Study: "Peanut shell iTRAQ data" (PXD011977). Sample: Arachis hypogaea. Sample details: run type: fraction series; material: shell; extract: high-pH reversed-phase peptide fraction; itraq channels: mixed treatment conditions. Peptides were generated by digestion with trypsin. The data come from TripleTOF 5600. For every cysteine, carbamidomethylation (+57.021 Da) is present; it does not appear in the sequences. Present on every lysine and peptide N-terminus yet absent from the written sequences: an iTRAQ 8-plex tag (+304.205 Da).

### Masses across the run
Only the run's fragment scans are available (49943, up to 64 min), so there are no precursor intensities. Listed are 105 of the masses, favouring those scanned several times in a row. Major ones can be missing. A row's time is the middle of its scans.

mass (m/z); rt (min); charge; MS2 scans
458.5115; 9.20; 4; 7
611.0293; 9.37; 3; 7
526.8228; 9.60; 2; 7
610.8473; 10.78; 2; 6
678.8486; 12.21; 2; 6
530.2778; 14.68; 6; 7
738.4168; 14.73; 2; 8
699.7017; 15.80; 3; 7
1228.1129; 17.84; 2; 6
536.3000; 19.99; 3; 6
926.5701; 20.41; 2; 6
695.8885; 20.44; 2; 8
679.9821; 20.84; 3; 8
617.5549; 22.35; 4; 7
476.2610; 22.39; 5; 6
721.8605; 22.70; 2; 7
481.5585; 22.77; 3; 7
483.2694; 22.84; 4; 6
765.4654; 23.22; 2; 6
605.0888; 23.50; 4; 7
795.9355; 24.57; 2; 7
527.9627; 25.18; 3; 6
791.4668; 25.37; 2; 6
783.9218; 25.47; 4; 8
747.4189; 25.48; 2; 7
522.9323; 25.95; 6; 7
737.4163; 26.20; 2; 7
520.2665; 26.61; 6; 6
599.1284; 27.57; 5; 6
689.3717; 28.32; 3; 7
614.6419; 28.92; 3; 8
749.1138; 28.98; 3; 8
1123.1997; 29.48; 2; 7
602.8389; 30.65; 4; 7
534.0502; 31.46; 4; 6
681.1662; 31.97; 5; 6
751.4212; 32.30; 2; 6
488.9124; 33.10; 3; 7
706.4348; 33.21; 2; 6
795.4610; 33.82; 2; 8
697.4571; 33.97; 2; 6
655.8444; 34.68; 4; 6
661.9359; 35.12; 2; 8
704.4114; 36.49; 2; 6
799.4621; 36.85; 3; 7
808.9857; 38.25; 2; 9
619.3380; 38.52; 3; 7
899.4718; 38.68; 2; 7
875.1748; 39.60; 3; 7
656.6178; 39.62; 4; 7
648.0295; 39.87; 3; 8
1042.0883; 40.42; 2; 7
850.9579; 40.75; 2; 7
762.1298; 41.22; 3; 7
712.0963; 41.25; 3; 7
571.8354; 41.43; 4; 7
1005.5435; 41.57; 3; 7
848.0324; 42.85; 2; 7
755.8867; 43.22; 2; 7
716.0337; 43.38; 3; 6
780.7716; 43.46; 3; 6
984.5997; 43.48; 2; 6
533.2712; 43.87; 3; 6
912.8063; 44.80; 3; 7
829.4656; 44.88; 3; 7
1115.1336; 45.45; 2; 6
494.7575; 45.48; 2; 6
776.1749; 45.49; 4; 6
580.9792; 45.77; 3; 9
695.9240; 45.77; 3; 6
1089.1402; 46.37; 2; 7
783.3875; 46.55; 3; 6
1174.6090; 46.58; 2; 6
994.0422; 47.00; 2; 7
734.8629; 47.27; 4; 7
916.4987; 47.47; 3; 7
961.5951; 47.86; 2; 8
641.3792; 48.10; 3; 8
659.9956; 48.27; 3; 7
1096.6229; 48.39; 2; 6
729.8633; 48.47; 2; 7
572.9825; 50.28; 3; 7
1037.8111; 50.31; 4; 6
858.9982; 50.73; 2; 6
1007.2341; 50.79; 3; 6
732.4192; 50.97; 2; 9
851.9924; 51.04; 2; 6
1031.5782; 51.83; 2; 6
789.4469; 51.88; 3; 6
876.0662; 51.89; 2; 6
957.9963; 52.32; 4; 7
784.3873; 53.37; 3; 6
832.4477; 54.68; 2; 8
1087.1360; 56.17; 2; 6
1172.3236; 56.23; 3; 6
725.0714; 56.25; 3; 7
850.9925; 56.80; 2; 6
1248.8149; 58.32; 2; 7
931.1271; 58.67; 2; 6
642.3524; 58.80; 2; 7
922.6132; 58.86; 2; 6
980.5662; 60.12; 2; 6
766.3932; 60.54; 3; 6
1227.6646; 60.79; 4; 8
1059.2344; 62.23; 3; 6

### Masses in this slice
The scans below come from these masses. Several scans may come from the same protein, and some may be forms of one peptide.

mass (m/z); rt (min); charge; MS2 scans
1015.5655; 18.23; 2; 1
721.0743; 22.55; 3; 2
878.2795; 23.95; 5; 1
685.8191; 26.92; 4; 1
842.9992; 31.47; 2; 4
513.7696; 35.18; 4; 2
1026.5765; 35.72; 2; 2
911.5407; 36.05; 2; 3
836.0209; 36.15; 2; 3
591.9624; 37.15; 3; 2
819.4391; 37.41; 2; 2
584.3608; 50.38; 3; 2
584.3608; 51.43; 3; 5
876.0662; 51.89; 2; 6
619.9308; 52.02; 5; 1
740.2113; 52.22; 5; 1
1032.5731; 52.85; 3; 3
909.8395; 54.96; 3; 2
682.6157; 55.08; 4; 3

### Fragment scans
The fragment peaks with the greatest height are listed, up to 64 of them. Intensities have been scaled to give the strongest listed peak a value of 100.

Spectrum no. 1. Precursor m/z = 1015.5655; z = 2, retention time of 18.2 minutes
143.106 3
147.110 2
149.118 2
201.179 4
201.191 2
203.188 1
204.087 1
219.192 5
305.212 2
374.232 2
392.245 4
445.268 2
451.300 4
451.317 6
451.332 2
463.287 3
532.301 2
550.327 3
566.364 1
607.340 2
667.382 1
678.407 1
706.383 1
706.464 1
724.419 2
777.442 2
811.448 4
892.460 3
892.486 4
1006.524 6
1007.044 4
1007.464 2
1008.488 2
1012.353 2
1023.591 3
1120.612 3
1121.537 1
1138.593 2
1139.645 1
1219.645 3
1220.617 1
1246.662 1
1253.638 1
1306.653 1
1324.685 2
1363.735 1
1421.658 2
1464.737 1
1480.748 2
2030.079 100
Peak identities:
mz,ion
305.212,intact tag
392.245,b1
445.268,b2-H2O
451.317,y1
463.287,b2
532.301,b3-H2O
607.340,b4
667.382,y3
724.419,y4
777.442,b6
811.448,y5
892.460,b7
892.486,y6-H2O
1006.524,prec-H2O^2
1007.044,prec-NH3^2
1023.591,y7
1120.612,y8-H2O
1219.645,b10
1253.638,y9
1324.685,y10
1464.737,b13
2030.079,prec
Putative peptide: SASGVADDLVSGTDK [confident]

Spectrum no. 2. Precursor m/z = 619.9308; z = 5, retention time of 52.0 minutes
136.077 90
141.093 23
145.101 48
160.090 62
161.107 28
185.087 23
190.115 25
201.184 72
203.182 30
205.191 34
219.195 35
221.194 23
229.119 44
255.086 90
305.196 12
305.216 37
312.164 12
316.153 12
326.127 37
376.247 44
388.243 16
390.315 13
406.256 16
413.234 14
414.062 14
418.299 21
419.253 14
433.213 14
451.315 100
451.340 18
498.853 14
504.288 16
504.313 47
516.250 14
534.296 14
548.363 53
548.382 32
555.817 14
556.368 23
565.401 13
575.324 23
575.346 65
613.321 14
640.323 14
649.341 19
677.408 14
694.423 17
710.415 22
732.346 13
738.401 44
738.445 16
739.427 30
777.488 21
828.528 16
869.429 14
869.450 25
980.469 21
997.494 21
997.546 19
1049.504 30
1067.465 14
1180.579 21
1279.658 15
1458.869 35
Peak identities:
mz,ion
406.256,b1
451.315,y1
548.363,y2
649.341,b3
677.408,y3
738.401,y11^2
1067.465,b7
Putative peptide: TQDSEDSLVVLESGEALLEVEPK [fairly confident]

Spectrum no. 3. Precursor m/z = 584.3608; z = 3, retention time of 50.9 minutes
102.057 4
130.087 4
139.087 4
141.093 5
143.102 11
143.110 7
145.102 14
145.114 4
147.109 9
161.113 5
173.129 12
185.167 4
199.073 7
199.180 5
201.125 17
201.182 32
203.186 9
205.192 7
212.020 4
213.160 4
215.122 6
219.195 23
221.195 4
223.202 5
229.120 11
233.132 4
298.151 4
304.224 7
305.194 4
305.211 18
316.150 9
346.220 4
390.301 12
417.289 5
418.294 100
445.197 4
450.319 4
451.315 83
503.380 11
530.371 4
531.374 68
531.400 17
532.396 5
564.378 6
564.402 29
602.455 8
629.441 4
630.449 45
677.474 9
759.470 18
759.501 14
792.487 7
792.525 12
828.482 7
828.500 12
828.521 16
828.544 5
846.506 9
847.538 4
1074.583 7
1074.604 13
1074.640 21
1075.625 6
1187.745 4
Peak identities:
mz,ion
173.129,int. SI-CO
201.125,int. SI
213.160,int. LV
229.120,int. VE
305.211,intact tag
316.150,int. VES
390.301,a1
418.294,b1
451.315,y1
503.380,a2
531.374,b2
564.402,y2
602.455,a3
630.449,b3
677.474,y3
759.501,b4
792.525,y4
828.521,b5-H2O
1074.640,b7
Putative peptide: ILVESIDLIK [confident]

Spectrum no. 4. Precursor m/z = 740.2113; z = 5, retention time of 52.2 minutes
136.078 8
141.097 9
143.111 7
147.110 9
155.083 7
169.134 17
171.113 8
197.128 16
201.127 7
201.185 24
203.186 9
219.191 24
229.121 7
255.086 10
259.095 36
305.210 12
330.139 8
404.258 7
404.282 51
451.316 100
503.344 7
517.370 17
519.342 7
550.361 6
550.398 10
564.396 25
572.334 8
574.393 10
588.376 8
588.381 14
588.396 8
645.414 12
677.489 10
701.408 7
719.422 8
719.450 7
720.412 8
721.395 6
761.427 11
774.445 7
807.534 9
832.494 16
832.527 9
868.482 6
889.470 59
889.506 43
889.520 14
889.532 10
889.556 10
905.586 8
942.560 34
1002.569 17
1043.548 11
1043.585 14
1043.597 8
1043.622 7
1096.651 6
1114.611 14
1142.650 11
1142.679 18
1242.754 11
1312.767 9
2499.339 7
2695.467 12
Peak identities:
mz,ion
305.210,intact tag
404.282,b1
451.316,y1
517.370,b2
574.393,b3
588.376,y2
645.414,b4
889.506,b6
942.560,y6
1002.569,b7
1114.611,y8
2499.339,y20
2695.467,y22
Putative peptide: VLGAEDLPVFALQDDRVVEVLGDPTGVHK [fairly confident]
Probable co-eluting peptide: VVSEIGPGVVAVELLK (3+), giving b2 503.344, y3 677.489, b4 719.422, b6 889.532, b8 1043.597, b11 1312.767

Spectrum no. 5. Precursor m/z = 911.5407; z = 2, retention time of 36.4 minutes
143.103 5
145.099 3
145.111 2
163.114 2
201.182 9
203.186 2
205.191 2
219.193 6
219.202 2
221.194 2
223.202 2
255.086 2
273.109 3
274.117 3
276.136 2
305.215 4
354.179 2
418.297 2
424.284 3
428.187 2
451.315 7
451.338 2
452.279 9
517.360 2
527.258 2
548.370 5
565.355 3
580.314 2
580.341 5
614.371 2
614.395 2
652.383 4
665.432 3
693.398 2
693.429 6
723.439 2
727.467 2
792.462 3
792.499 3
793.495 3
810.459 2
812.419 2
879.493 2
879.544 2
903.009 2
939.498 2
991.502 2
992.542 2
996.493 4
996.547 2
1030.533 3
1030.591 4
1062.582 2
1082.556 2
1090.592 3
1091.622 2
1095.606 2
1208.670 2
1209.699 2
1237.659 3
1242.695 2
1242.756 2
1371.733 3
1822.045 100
Peak identities:
mz,ion
305.215,intact tag
424.284,a1
451.315,y1
452.279,b1
580.341,b2
614.371,y2
665.432,a3
693.429,b3
727.467,y3
792.499,b4
903.009,prec-NH3^2
1030.591,y6
1095.606,b7
1208.670,b8
1371.733,b9
Putative peptide: FQLVSSEIYK [confident]

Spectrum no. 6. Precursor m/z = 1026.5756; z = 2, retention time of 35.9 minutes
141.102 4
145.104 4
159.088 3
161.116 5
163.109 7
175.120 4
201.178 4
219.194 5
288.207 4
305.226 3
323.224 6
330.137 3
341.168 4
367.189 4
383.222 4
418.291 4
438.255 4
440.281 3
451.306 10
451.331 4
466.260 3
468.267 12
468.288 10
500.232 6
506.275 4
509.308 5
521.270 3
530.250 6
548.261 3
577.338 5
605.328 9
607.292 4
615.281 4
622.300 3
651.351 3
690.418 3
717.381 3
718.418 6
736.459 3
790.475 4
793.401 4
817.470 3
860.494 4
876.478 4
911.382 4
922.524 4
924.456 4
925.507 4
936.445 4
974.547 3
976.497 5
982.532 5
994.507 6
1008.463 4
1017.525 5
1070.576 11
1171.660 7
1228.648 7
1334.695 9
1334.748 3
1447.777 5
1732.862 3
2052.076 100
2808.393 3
Peak identities:
mz,ion
175.120,y1
440.281,a1
468.267,b1
577.338,a2
605.328,b2
690.418,a3
718.418,b3
982.532,b5
1070.576,y10
1334.695,y12
1447.777,y13
Putative peptide: YHLYTPAEVEAVISR [fairly confident]

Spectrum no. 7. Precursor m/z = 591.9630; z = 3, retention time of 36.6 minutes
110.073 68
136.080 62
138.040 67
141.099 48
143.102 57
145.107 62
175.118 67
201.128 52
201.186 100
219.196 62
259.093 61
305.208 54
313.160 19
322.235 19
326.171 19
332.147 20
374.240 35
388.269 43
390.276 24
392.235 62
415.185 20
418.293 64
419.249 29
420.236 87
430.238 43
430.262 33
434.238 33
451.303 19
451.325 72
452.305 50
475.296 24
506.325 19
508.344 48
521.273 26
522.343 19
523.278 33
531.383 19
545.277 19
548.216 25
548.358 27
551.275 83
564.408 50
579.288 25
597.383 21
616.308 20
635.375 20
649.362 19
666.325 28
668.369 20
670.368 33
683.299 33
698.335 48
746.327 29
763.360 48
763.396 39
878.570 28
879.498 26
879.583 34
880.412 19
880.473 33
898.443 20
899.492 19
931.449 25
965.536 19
Peak identities:
mz,ion
175.118,y1
305.208,intact tag
392.235,a1
420.236,b1
523.278,a2
551.275,b2
579.288,y4
666.325,y5
698.335,b3
746.327,y6-NH3
763.360,y6
898.443,b5
Putative peptide: DMFISIPSEQFR [confident]

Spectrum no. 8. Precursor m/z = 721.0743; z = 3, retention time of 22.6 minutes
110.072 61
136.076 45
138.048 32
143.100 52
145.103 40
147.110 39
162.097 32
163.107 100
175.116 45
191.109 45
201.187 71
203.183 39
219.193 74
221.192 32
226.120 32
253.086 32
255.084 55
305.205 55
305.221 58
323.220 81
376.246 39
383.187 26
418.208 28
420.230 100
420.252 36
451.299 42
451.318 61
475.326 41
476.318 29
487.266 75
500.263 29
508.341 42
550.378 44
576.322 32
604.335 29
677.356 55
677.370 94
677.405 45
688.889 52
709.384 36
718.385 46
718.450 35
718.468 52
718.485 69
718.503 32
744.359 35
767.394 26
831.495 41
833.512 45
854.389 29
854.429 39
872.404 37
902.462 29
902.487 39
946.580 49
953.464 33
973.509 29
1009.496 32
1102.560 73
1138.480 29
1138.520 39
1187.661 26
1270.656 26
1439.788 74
Peak identities:
mz,ion
376.246,b1
451.318,y1
475.326,b2
550.378,y2
677.370,b4
718.485,y4
833.512,y5
902.487,b6
946.580,y6
973.509,b7
1102.560,b8
Putative peptide: AVSDPQAELIDPAVK [confident]

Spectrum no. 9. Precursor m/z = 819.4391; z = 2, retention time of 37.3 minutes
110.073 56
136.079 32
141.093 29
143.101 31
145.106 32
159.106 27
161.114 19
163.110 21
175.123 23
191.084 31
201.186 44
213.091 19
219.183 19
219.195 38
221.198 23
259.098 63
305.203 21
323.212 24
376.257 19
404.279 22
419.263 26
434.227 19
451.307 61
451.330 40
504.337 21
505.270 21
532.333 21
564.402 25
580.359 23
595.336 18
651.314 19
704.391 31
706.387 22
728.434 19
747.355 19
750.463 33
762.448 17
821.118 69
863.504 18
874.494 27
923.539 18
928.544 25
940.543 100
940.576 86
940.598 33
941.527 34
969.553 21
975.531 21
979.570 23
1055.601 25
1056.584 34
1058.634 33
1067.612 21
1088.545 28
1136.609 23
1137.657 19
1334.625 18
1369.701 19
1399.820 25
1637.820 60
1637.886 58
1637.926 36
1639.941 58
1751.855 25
Peak identities: no assignments
Putative peptide: unassigned

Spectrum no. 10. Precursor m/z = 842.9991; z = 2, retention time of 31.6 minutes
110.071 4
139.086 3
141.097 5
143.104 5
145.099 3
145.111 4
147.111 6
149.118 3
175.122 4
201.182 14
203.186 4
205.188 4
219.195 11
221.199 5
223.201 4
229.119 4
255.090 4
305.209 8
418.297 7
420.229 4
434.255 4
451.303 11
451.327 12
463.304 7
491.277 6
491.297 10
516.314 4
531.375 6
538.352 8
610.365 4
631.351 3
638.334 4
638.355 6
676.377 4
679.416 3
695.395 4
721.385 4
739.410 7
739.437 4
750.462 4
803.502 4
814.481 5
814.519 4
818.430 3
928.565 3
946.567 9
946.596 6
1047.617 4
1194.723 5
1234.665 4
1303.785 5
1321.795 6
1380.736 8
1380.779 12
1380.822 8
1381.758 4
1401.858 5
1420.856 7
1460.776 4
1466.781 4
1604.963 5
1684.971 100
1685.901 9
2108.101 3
Peak identities:
mz,ion
305.209,intact tag
463.304,a1
491.297,b1
610.365,a2
638.355,b2
679.416,y3
721.385,b3-H2O
739.410,b3
750.462,y4
818.430,b4-H2O
928.565,y6-H2O
946.596,y6
1047.617,y7
1194.723,y8
1234.665,b8
1684.971,prec
Putative peptide: WFTPVAEVK [confident]

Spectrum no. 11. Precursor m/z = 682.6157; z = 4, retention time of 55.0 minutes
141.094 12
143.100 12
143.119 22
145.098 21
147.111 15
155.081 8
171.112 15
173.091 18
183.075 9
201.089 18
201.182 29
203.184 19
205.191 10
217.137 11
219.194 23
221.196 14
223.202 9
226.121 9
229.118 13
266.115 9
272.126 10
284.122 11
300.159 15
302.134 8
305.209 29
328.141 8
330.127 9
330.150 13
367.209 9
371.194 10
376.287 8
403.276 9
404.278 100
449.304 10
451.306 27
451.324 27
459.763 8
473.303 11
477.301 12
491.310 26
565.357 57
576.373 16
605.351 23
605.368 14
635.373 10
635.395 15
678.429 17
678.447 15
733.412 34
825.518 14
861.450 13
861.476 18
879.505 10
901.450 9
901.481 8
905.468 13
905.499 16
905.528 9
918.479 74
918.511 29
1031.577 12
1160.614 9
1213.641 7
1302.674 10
Peak identities:
mz,ion
143.119,int. GL-CO
145.098,int. AT-CO
155.081,int. AT-H2O
171.112,int. GL
173.091,int. AT
229.118,int. VE
284.122,int. EAT-H2O
302.134,int. EAT
305.209,intact tag
371.194,int. GLEA
376.287,a1
404.278,b1
451.324,y1
473.303,b2-H2O
491.310,b2
565.357,y2
605.351,b3
678.447,y3
733.412,b4
825.518,y4
861.476,b5
901.481,b6-NH3
905.499,y14^2
918.479,b6
1031.577,b7
1160.614,b8
1213.641,b9-H2O
1302.674,b10
Putative peptide: VSNQQGLEAAVEATAEFLNK [confident]

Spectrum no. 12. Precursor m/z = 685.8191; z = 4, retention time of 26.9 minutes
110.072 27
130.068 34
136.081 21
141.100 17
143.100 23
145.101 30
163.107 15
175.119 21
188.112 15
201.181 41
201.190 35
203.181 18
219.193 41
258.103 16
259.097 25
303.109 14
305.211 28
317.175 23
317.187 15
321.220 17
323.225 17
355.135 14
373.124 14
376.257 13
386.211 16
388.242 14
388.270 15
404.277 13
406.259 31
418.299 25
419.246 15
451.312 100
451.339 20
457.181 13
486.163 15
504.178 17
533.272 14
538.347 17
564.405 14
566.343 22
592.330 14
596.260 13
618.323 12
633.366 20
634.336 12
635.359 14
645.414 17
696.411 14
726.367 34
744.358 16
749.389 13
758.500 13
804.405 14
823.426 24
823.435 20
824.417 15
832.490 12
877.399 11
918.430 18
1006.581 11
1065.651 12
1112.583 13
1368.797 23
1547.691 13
Peak identities:
mz,ion
110.072,imm H
305.211,intact tag
406.259,b1
451.312,y1
566.343,y2
726.367,y3
804.405,b4
823.426,y4
1547.691,b11
Putative peptide: TPDWNFAGHCGPWSPCDK [fairly confident]

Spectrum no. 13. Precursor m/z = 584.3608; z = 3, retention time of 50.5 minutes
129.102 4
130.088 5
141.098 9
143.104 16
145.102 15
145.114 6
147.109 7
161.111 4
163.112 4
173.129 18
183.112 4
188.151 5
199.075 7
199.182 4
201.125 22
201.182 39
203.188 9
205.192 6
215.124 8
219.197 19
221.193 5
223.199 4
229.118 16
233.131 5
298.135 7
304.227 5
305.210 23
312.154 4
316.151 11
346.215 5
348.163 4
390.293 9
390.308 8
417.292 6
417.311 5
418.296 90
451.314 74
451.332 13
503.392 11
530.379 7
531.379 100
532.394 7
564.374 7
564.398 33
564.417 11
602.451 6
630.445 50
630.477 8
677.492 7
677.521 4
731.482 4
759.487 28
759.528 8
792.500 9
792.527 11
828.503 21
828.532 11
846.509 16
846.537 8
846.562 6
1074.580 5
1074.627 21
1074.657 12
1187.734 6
Same precursor as scan 3 and at about the same time. The peaks in common include scan 3's b1, b2, b3, b4, b7, y1 and y2.
Peak identities:
mz,ion
229.118,int. VE
298.135,int. VES-H2O
305.210,intact tag
316.151,int. VES
390.293,a1
418.296,b1
451.314,y1
503.392,a2
531.379,b2
564.398,y2
602.451,a3
630.445,b3
677.492,y3
759.487,b4
792.500,y4
828.503,b5-H2O
846.509,b5
1074.627,b7
Putative peptide: ILVESIDLIK [confident]

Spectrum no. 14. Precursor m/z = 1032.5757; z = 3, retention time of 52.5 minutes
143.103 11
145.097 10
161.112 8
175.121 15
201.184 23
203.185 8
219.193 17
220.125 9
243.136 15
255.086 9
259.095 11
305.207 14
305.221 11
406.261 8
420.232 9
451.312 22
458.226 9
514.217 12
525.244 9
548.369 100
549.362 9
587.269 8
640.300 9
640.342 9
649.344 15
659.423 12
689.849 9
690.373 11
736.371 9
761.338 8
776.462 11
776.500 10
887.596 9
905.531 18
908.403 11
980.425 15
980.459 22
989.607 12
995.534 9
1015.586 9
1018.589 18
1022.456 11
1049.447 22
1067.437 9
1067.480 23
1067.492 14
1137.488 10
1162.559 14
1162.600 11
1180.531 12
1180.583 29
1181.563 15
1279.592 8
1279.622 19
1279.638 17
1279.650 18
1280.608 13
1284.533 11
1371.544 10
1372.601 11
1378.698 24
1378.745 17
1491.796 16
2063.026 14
Same neutral mass as scan 2, at another charge. The peaks in common include that scan's b1, b3, b7, y1 and y2.
Peak identities:
mz,ion
406.261,b1
451.312,y1
548.369,y2
649.344,b3
736.371,b4
905.531,y5
980.459,b6
1018.589,y6
1067.480,b7
1162.559,b8-H2O
1180.583,b8
1279.638,b9
1378.698,b10
1491.796,b11
Putative peptide: TQDSEDSLVVLESGEALLEVEPK [confident]

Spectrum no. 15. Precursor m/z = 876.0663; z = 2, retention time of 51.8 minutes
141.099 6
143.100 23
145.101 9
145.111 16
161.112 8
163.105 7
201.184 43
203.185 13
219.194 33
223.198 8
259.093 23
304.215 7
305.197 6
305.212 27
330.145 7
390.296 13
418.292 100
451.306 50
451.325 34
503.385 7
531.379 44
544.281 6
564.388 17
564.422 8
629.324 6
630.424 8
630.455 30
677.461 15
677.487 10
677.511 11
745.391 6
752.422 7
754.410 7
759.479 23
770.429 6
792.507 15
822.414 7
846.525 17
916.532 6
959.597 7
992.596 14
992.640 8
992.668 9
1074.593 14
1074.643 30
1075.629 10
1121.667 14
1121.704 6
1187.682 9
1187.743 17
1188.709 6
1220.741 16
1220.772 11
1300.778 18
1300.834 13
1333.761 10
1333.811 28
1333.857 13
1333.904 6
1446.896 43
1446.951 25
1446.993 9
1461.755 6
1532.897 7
Same neutral mass as scan 3, in a different charge state. Recurring here: that scan's b1, b2, b3, b7, y1, y3 and y4.
Peak identities:
mz,ion
305.212,intact tag
390.296,a1
418.292,b1
451.325,y1
503.385,a2
531.379,b2
630.455,b3
677.487,y3
759.479,b4
792.507,y4
846.525,b5
959.597,b6
992.640,y6
1074.643,b7
1121.667,y7
1220.741,y8
1300.778,b9
1333.811,y9
Putative peptide: ILVESIDLIK [confident]

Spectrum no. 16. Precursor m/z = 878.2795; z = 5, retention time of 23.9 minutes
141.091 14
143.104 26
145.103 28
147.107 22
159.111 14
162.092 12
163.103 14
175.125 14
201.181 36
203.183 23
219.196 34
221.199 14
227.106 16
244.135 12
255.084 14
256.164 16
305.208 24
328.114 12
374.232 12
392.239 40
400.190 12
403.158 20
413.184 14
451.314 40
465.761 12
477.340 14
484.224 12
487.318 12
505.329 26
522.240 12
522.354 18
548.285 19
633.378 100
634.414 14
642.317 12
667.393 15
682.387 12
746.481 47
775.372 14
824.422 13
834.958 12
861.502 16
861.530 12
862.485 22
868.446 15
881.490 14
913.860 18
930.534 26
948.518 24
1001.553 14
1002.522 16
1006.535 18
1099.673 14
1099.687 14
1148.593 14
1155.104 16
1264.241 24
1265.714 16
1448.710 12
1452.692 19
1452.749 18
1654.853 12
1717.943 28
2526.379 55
Peak identities:
mz,ion
256.164,int. GVV
305.208,intact tag
328.114,int. PDD
392.239,b1
451.314,y1
477.340,a2
487.318,b2-H2O
505.329,b2
633.378,b3
667.393,y3
746.481,b4
834.958,y9^2
861.502,b5
913.860,y16^3
930.534,b6-H2O
948.518,b6
1001.553,b7-H2O
1002.522,b7-NH3
1099.687,y4
1148.593,b8
Putative peptide: SLQLDSAEDNN[Deamidated]GVVIPDDVKPEEVDKSEK [leaning] or SLQLDSAEDN[Deamidated]NGVVIPDDVKPEEVDKSEK [doubtful] or SLQLDSAEDNNGVVIPDDVKPEEVDKSEK with an M+1 precursor [doubtful]
Deamidation and a 13C precursor both add about 1 Da.

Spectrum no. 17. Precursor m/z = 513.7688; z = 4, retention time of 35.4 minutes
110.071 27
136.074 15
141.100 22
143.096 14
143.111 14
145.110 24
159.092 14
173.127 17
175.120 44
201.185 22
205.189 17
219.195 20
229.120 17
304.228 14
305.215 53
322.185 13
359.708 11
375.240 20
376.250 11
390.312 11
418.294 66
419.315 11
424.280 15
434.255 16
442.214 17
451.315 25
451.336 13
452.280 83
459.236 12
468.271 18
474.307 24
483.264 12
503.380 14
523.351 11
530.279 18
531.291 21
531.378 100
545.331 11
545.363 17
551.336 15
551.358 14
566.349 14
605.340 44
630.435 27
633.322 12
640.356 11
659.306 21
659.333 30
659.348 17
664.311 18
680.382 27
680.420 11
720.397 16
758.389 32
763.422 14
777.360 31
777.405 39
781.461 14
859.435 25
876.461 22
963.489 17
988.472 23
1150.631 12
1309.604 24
The same neutral mass as scan 6, at another charge and at about the same time. Shared peaks include that scan's b1, b2 and y1.
Peak identities:
mz,ion
110.071,imm H
136.074,imm Y
175.120,y1
305.215,intact tag
359.708,b3^2
375.240,y3
468.271,b1
474.307,y4
531.291,b6-H2O^2
545.331,y5
605.340,b2
659.333,y12-NH3^2
1150.631,b7
Putative peptide: YHLYTPAEVEAVISR [confident]

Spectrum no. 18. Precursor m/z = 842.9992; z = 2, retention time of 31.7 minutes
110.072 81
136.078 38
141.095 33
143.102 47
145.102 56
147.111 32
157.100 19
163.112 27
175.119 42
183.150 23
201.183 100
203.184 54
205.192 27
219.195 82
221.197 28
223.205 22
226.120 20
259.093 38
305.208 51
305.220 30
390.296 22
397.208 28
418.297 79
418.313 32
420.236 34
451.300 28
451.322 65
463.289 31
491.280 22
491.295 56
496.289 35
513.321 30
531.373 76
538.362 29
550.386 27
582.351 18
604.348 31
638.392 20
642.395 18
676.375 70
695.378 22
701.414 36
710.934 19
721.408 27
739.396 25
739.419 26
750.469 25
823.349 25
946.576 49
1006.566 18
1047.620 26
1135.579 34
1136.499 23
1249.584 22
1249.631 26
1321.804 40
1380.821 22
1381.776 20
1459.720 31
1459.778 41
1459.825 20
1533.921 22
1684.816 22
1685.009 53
The same precursor as scan 10 and at about the same time. The peaks in common include scan 10's b1, b3, y4, y6 and y7.
Peak identities:
mz,ion
451.322,y1
463.289,a1
491.295,b1
550.386,y2
721.408,b3-H2O
739.419,b3
750.469,y4
946.576,y6
1006.566,b6
1047.620,y7
Putative peptide: WFTPVAEVK [confident]

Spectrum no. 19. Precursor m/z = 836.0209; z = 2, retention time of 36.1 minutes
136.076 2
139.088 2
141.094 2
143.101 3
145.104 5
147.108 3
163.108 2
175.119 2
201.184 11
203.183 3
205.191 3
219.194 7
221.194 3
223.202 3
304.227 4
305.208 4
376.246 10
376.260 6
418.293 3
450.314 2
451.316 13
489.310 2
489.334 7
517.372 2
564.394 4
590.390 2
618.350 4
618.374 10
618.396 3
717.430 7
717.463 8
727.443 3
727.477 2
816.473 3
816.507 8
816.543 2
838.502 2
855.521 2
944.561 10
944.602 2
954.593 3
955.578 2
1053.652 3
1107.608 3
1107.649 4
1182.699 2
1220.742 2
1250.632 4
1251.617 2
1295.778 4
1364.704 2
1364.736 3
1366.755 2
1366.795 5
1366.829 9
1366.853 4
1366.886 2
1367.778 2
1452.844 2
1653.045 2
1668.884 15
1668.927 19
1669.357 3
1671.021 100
Peak identities:
mz,ion
136.076,imm Y
376.246,b1
451.316,y1
489.334,b2
564.394,y2
590.390,a3
618.374,b3
727.477,y3
816.507,b5
838.502,y4-NH3
855.521,y4
944.561,b6
954.593,y5
1053.652,y6
1107.649,b7
1182.699,y7
1220.742,b8
1295.778,y8
1671.021,prec
Putative peptide: ALEVVQYIK [confident]

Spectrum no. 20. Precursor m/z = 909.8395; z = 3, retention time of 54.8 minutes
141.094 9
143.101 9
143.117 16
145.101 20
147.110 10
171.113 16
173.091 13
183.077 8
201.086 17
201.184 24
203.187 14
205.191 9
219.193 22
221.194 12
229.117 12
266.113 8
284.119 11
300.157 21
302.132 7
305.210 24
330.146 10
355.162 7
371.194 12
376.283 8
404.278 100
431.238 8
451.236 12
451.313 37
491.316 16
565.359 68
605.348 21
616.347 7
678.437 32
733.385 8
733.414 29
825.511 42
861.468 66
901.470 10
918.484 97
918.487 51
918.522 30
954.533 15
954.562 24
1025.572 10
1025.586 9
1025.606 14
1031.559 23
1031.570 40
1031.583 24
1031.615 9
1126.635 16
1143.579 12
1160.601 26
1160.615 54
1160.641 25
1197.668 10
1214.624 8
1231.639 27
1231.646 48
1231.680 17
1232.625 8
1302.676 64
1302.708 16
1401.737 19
Same neutral mass as scan 11, in a different charge state and at about the same time. Recurring here: scan 11's b5, b6, b7, b8, y1, y2, y3 and y4.
Peak identities:
mz,ion
143.117,int. GL-CO
171.113,int. GL
173.091,int. AT
183.077,int. EA-H2O
201.086,int. EA
229.117,int. VE
302.132,int. EAT
305.210,intact tag
376.283,a1
404.278,b1
451.313,y1
491.316,b2
565.359,y2
605.348,b3
678.437,y3
733.414,b4
825.511,y4
861.468,b5
901.470,b6-NH3
918.487,b6
954.562,y5
1025.586,y6
1031.583,b7
1126.635,y7
1143.579,b8-NH3
1160.615,b8
1197.668,y8
1214.624,b9-NH3
1231.646,b9
1302.708,b10
1401.737,b11
Putative peptide: VSNQQGLEAAVEATAEFLNK [confident]

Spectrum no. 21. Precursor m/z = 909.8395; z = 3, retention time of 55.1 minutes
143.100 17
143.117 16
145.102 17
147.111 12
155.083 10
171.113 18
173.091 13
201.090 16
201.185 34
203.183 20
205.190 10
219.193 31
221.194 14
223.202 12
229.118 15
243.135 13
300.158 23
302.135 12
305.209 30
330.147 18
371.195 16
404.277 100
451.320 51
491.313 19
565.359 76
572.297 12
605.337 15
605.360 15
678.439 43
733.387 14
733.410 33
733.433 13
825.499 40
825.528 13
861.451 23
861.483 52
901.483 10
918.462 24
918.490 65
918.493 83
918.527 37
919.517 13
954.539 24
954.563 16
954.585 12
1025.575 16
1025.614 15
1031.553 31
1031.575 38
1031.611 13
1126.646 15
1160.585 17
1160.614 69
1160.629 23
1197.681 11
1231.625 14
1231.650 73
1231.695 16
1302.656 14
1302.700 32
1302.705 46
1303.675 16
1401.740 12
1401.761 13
Same precursor as scan 20 and at about the same time. The peaks in common include scan 20's y1, y2, y3, y4, y5, y6, y7 and y8.
Peak identities:
mz,ion
143.117,int. GL-CO
155.083,int. AT-H2O
171.113,int. GL
173.091,int. AT
229.118,int. VE
243.135,int. LE
302.135,int. EAT
371.195,int. GLEA
404.277,b1
451.320,y1
491.313,b2
565.359,y2
605.360,b3
678.439,y3
733.410,b4
825.528,y4
861.483,b5
901.483,b6-NH3
918.493,b6
954.563,y5
1025.575,y6
1031.575,b7
1126.646,y7
1160.614,b8
1197.681,y8
1231.650,b9
1302.700,b10
1401.761,b11
Putative peptide: VSNQQGLEAAVEATAEFLNK [confident]

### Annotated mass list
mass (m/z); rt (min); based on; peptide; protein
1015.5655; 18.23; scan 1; SASGVADDLVSGTDK; HP domain-containing protein (A0A445DHP5)
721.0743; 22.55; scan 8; AVSDPQAELIDPAVK; NAD-dependent epimerase/dehydratase domain-containing protein (A0A445E2F1)
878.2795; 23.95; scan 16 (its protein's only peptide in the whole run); SLQLDSAEDNN[Deamidated]GVVIPDDVKPEEVDKSEK (uncertain); Tr-type G domain-containing protein (A0A445DNE3) (rests on one peptide)
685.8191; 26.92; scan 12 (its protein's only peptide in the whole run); TPDWNFAGHCGPWSPCDK; Acidic endochitinase (A0A6B9VCC1) (rests on one peptide)
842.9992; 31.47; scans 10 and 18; WFTPVAEVK; Isomerase (A0A445E614)
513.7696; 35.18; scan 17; YHLYTPAEVEAVISR; Proteasome alpha-type subunits domain-containing protein (A0A444XVQ8)
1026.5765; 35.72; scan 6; YHLYTPAEVEAVISR; Proteasome alpha-type subunits domain-containing protein (A0A444XVQ8)
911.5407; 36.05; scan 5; FQLVSSEIYK; glutathione transferase (A0A444YMV2)
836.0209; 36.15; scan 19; ALEVVQYIK; HP domain-containing protein (A0A445DHP5)
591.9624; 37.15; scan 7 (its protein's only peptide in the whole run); DMFISIPSEQFR; Nucleotidyltransferase (A0A444XV17) (rests on one peptide)
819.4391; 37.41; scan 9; not assigned; -
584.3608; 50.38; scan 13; ILVESIDLIK; glutathione transferase (A0A444YMV2)
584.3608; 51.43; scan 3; ILVESIDLIK; glutathione transferase (A0A444YMV2)
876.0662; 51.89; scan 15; ILVESIDLIK; glutathione transferase (A0A444YMV2)
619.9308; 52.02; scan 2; TQDSEDSLVVLESGEALLEVEPK; a variant or close relative of Isomerase (A0A445E614)
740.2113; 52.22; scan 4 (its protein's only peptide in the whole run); VLGAEDLPVFALQDDRVVEVLGDPTGVHK; K Homology domain-containing protein (A0A445CP08) (rests on one peptide)
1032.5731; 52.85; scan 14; TQDSEDSLVVLESGEALLEVEPK; a variant or close relative of Isomerase (A0A445E614)
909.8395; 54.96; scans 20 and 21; VSNQQGLEAAVEATAEFLNK; pyruvate decarboxylase (A0A445BBS5)
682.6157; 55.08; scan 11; VSNQQGLEAAVEATAEFLNK; pyruvate decarboxylase (A0A445BBS5)

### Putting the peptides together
- Scans 1 and 19: 2 peptides of HP domain-containing protein (Ahy_A04g020442, A0A445DHP5). These scans cover residues 188-196 and 302-316 of its 975 residues.
- Scans 2, 10, 14 and 18: 2 peptides of Isomerase (Ahy_A02g005207, A0A445E614) or of its close relatives.
- Scans 3, 5, 13 and 15: 2 peptides of glutathione transferase (Ahy_B06g082149, A0A444YMV2). These scans cover residues 88-97 and 183-192 of its 248 residues.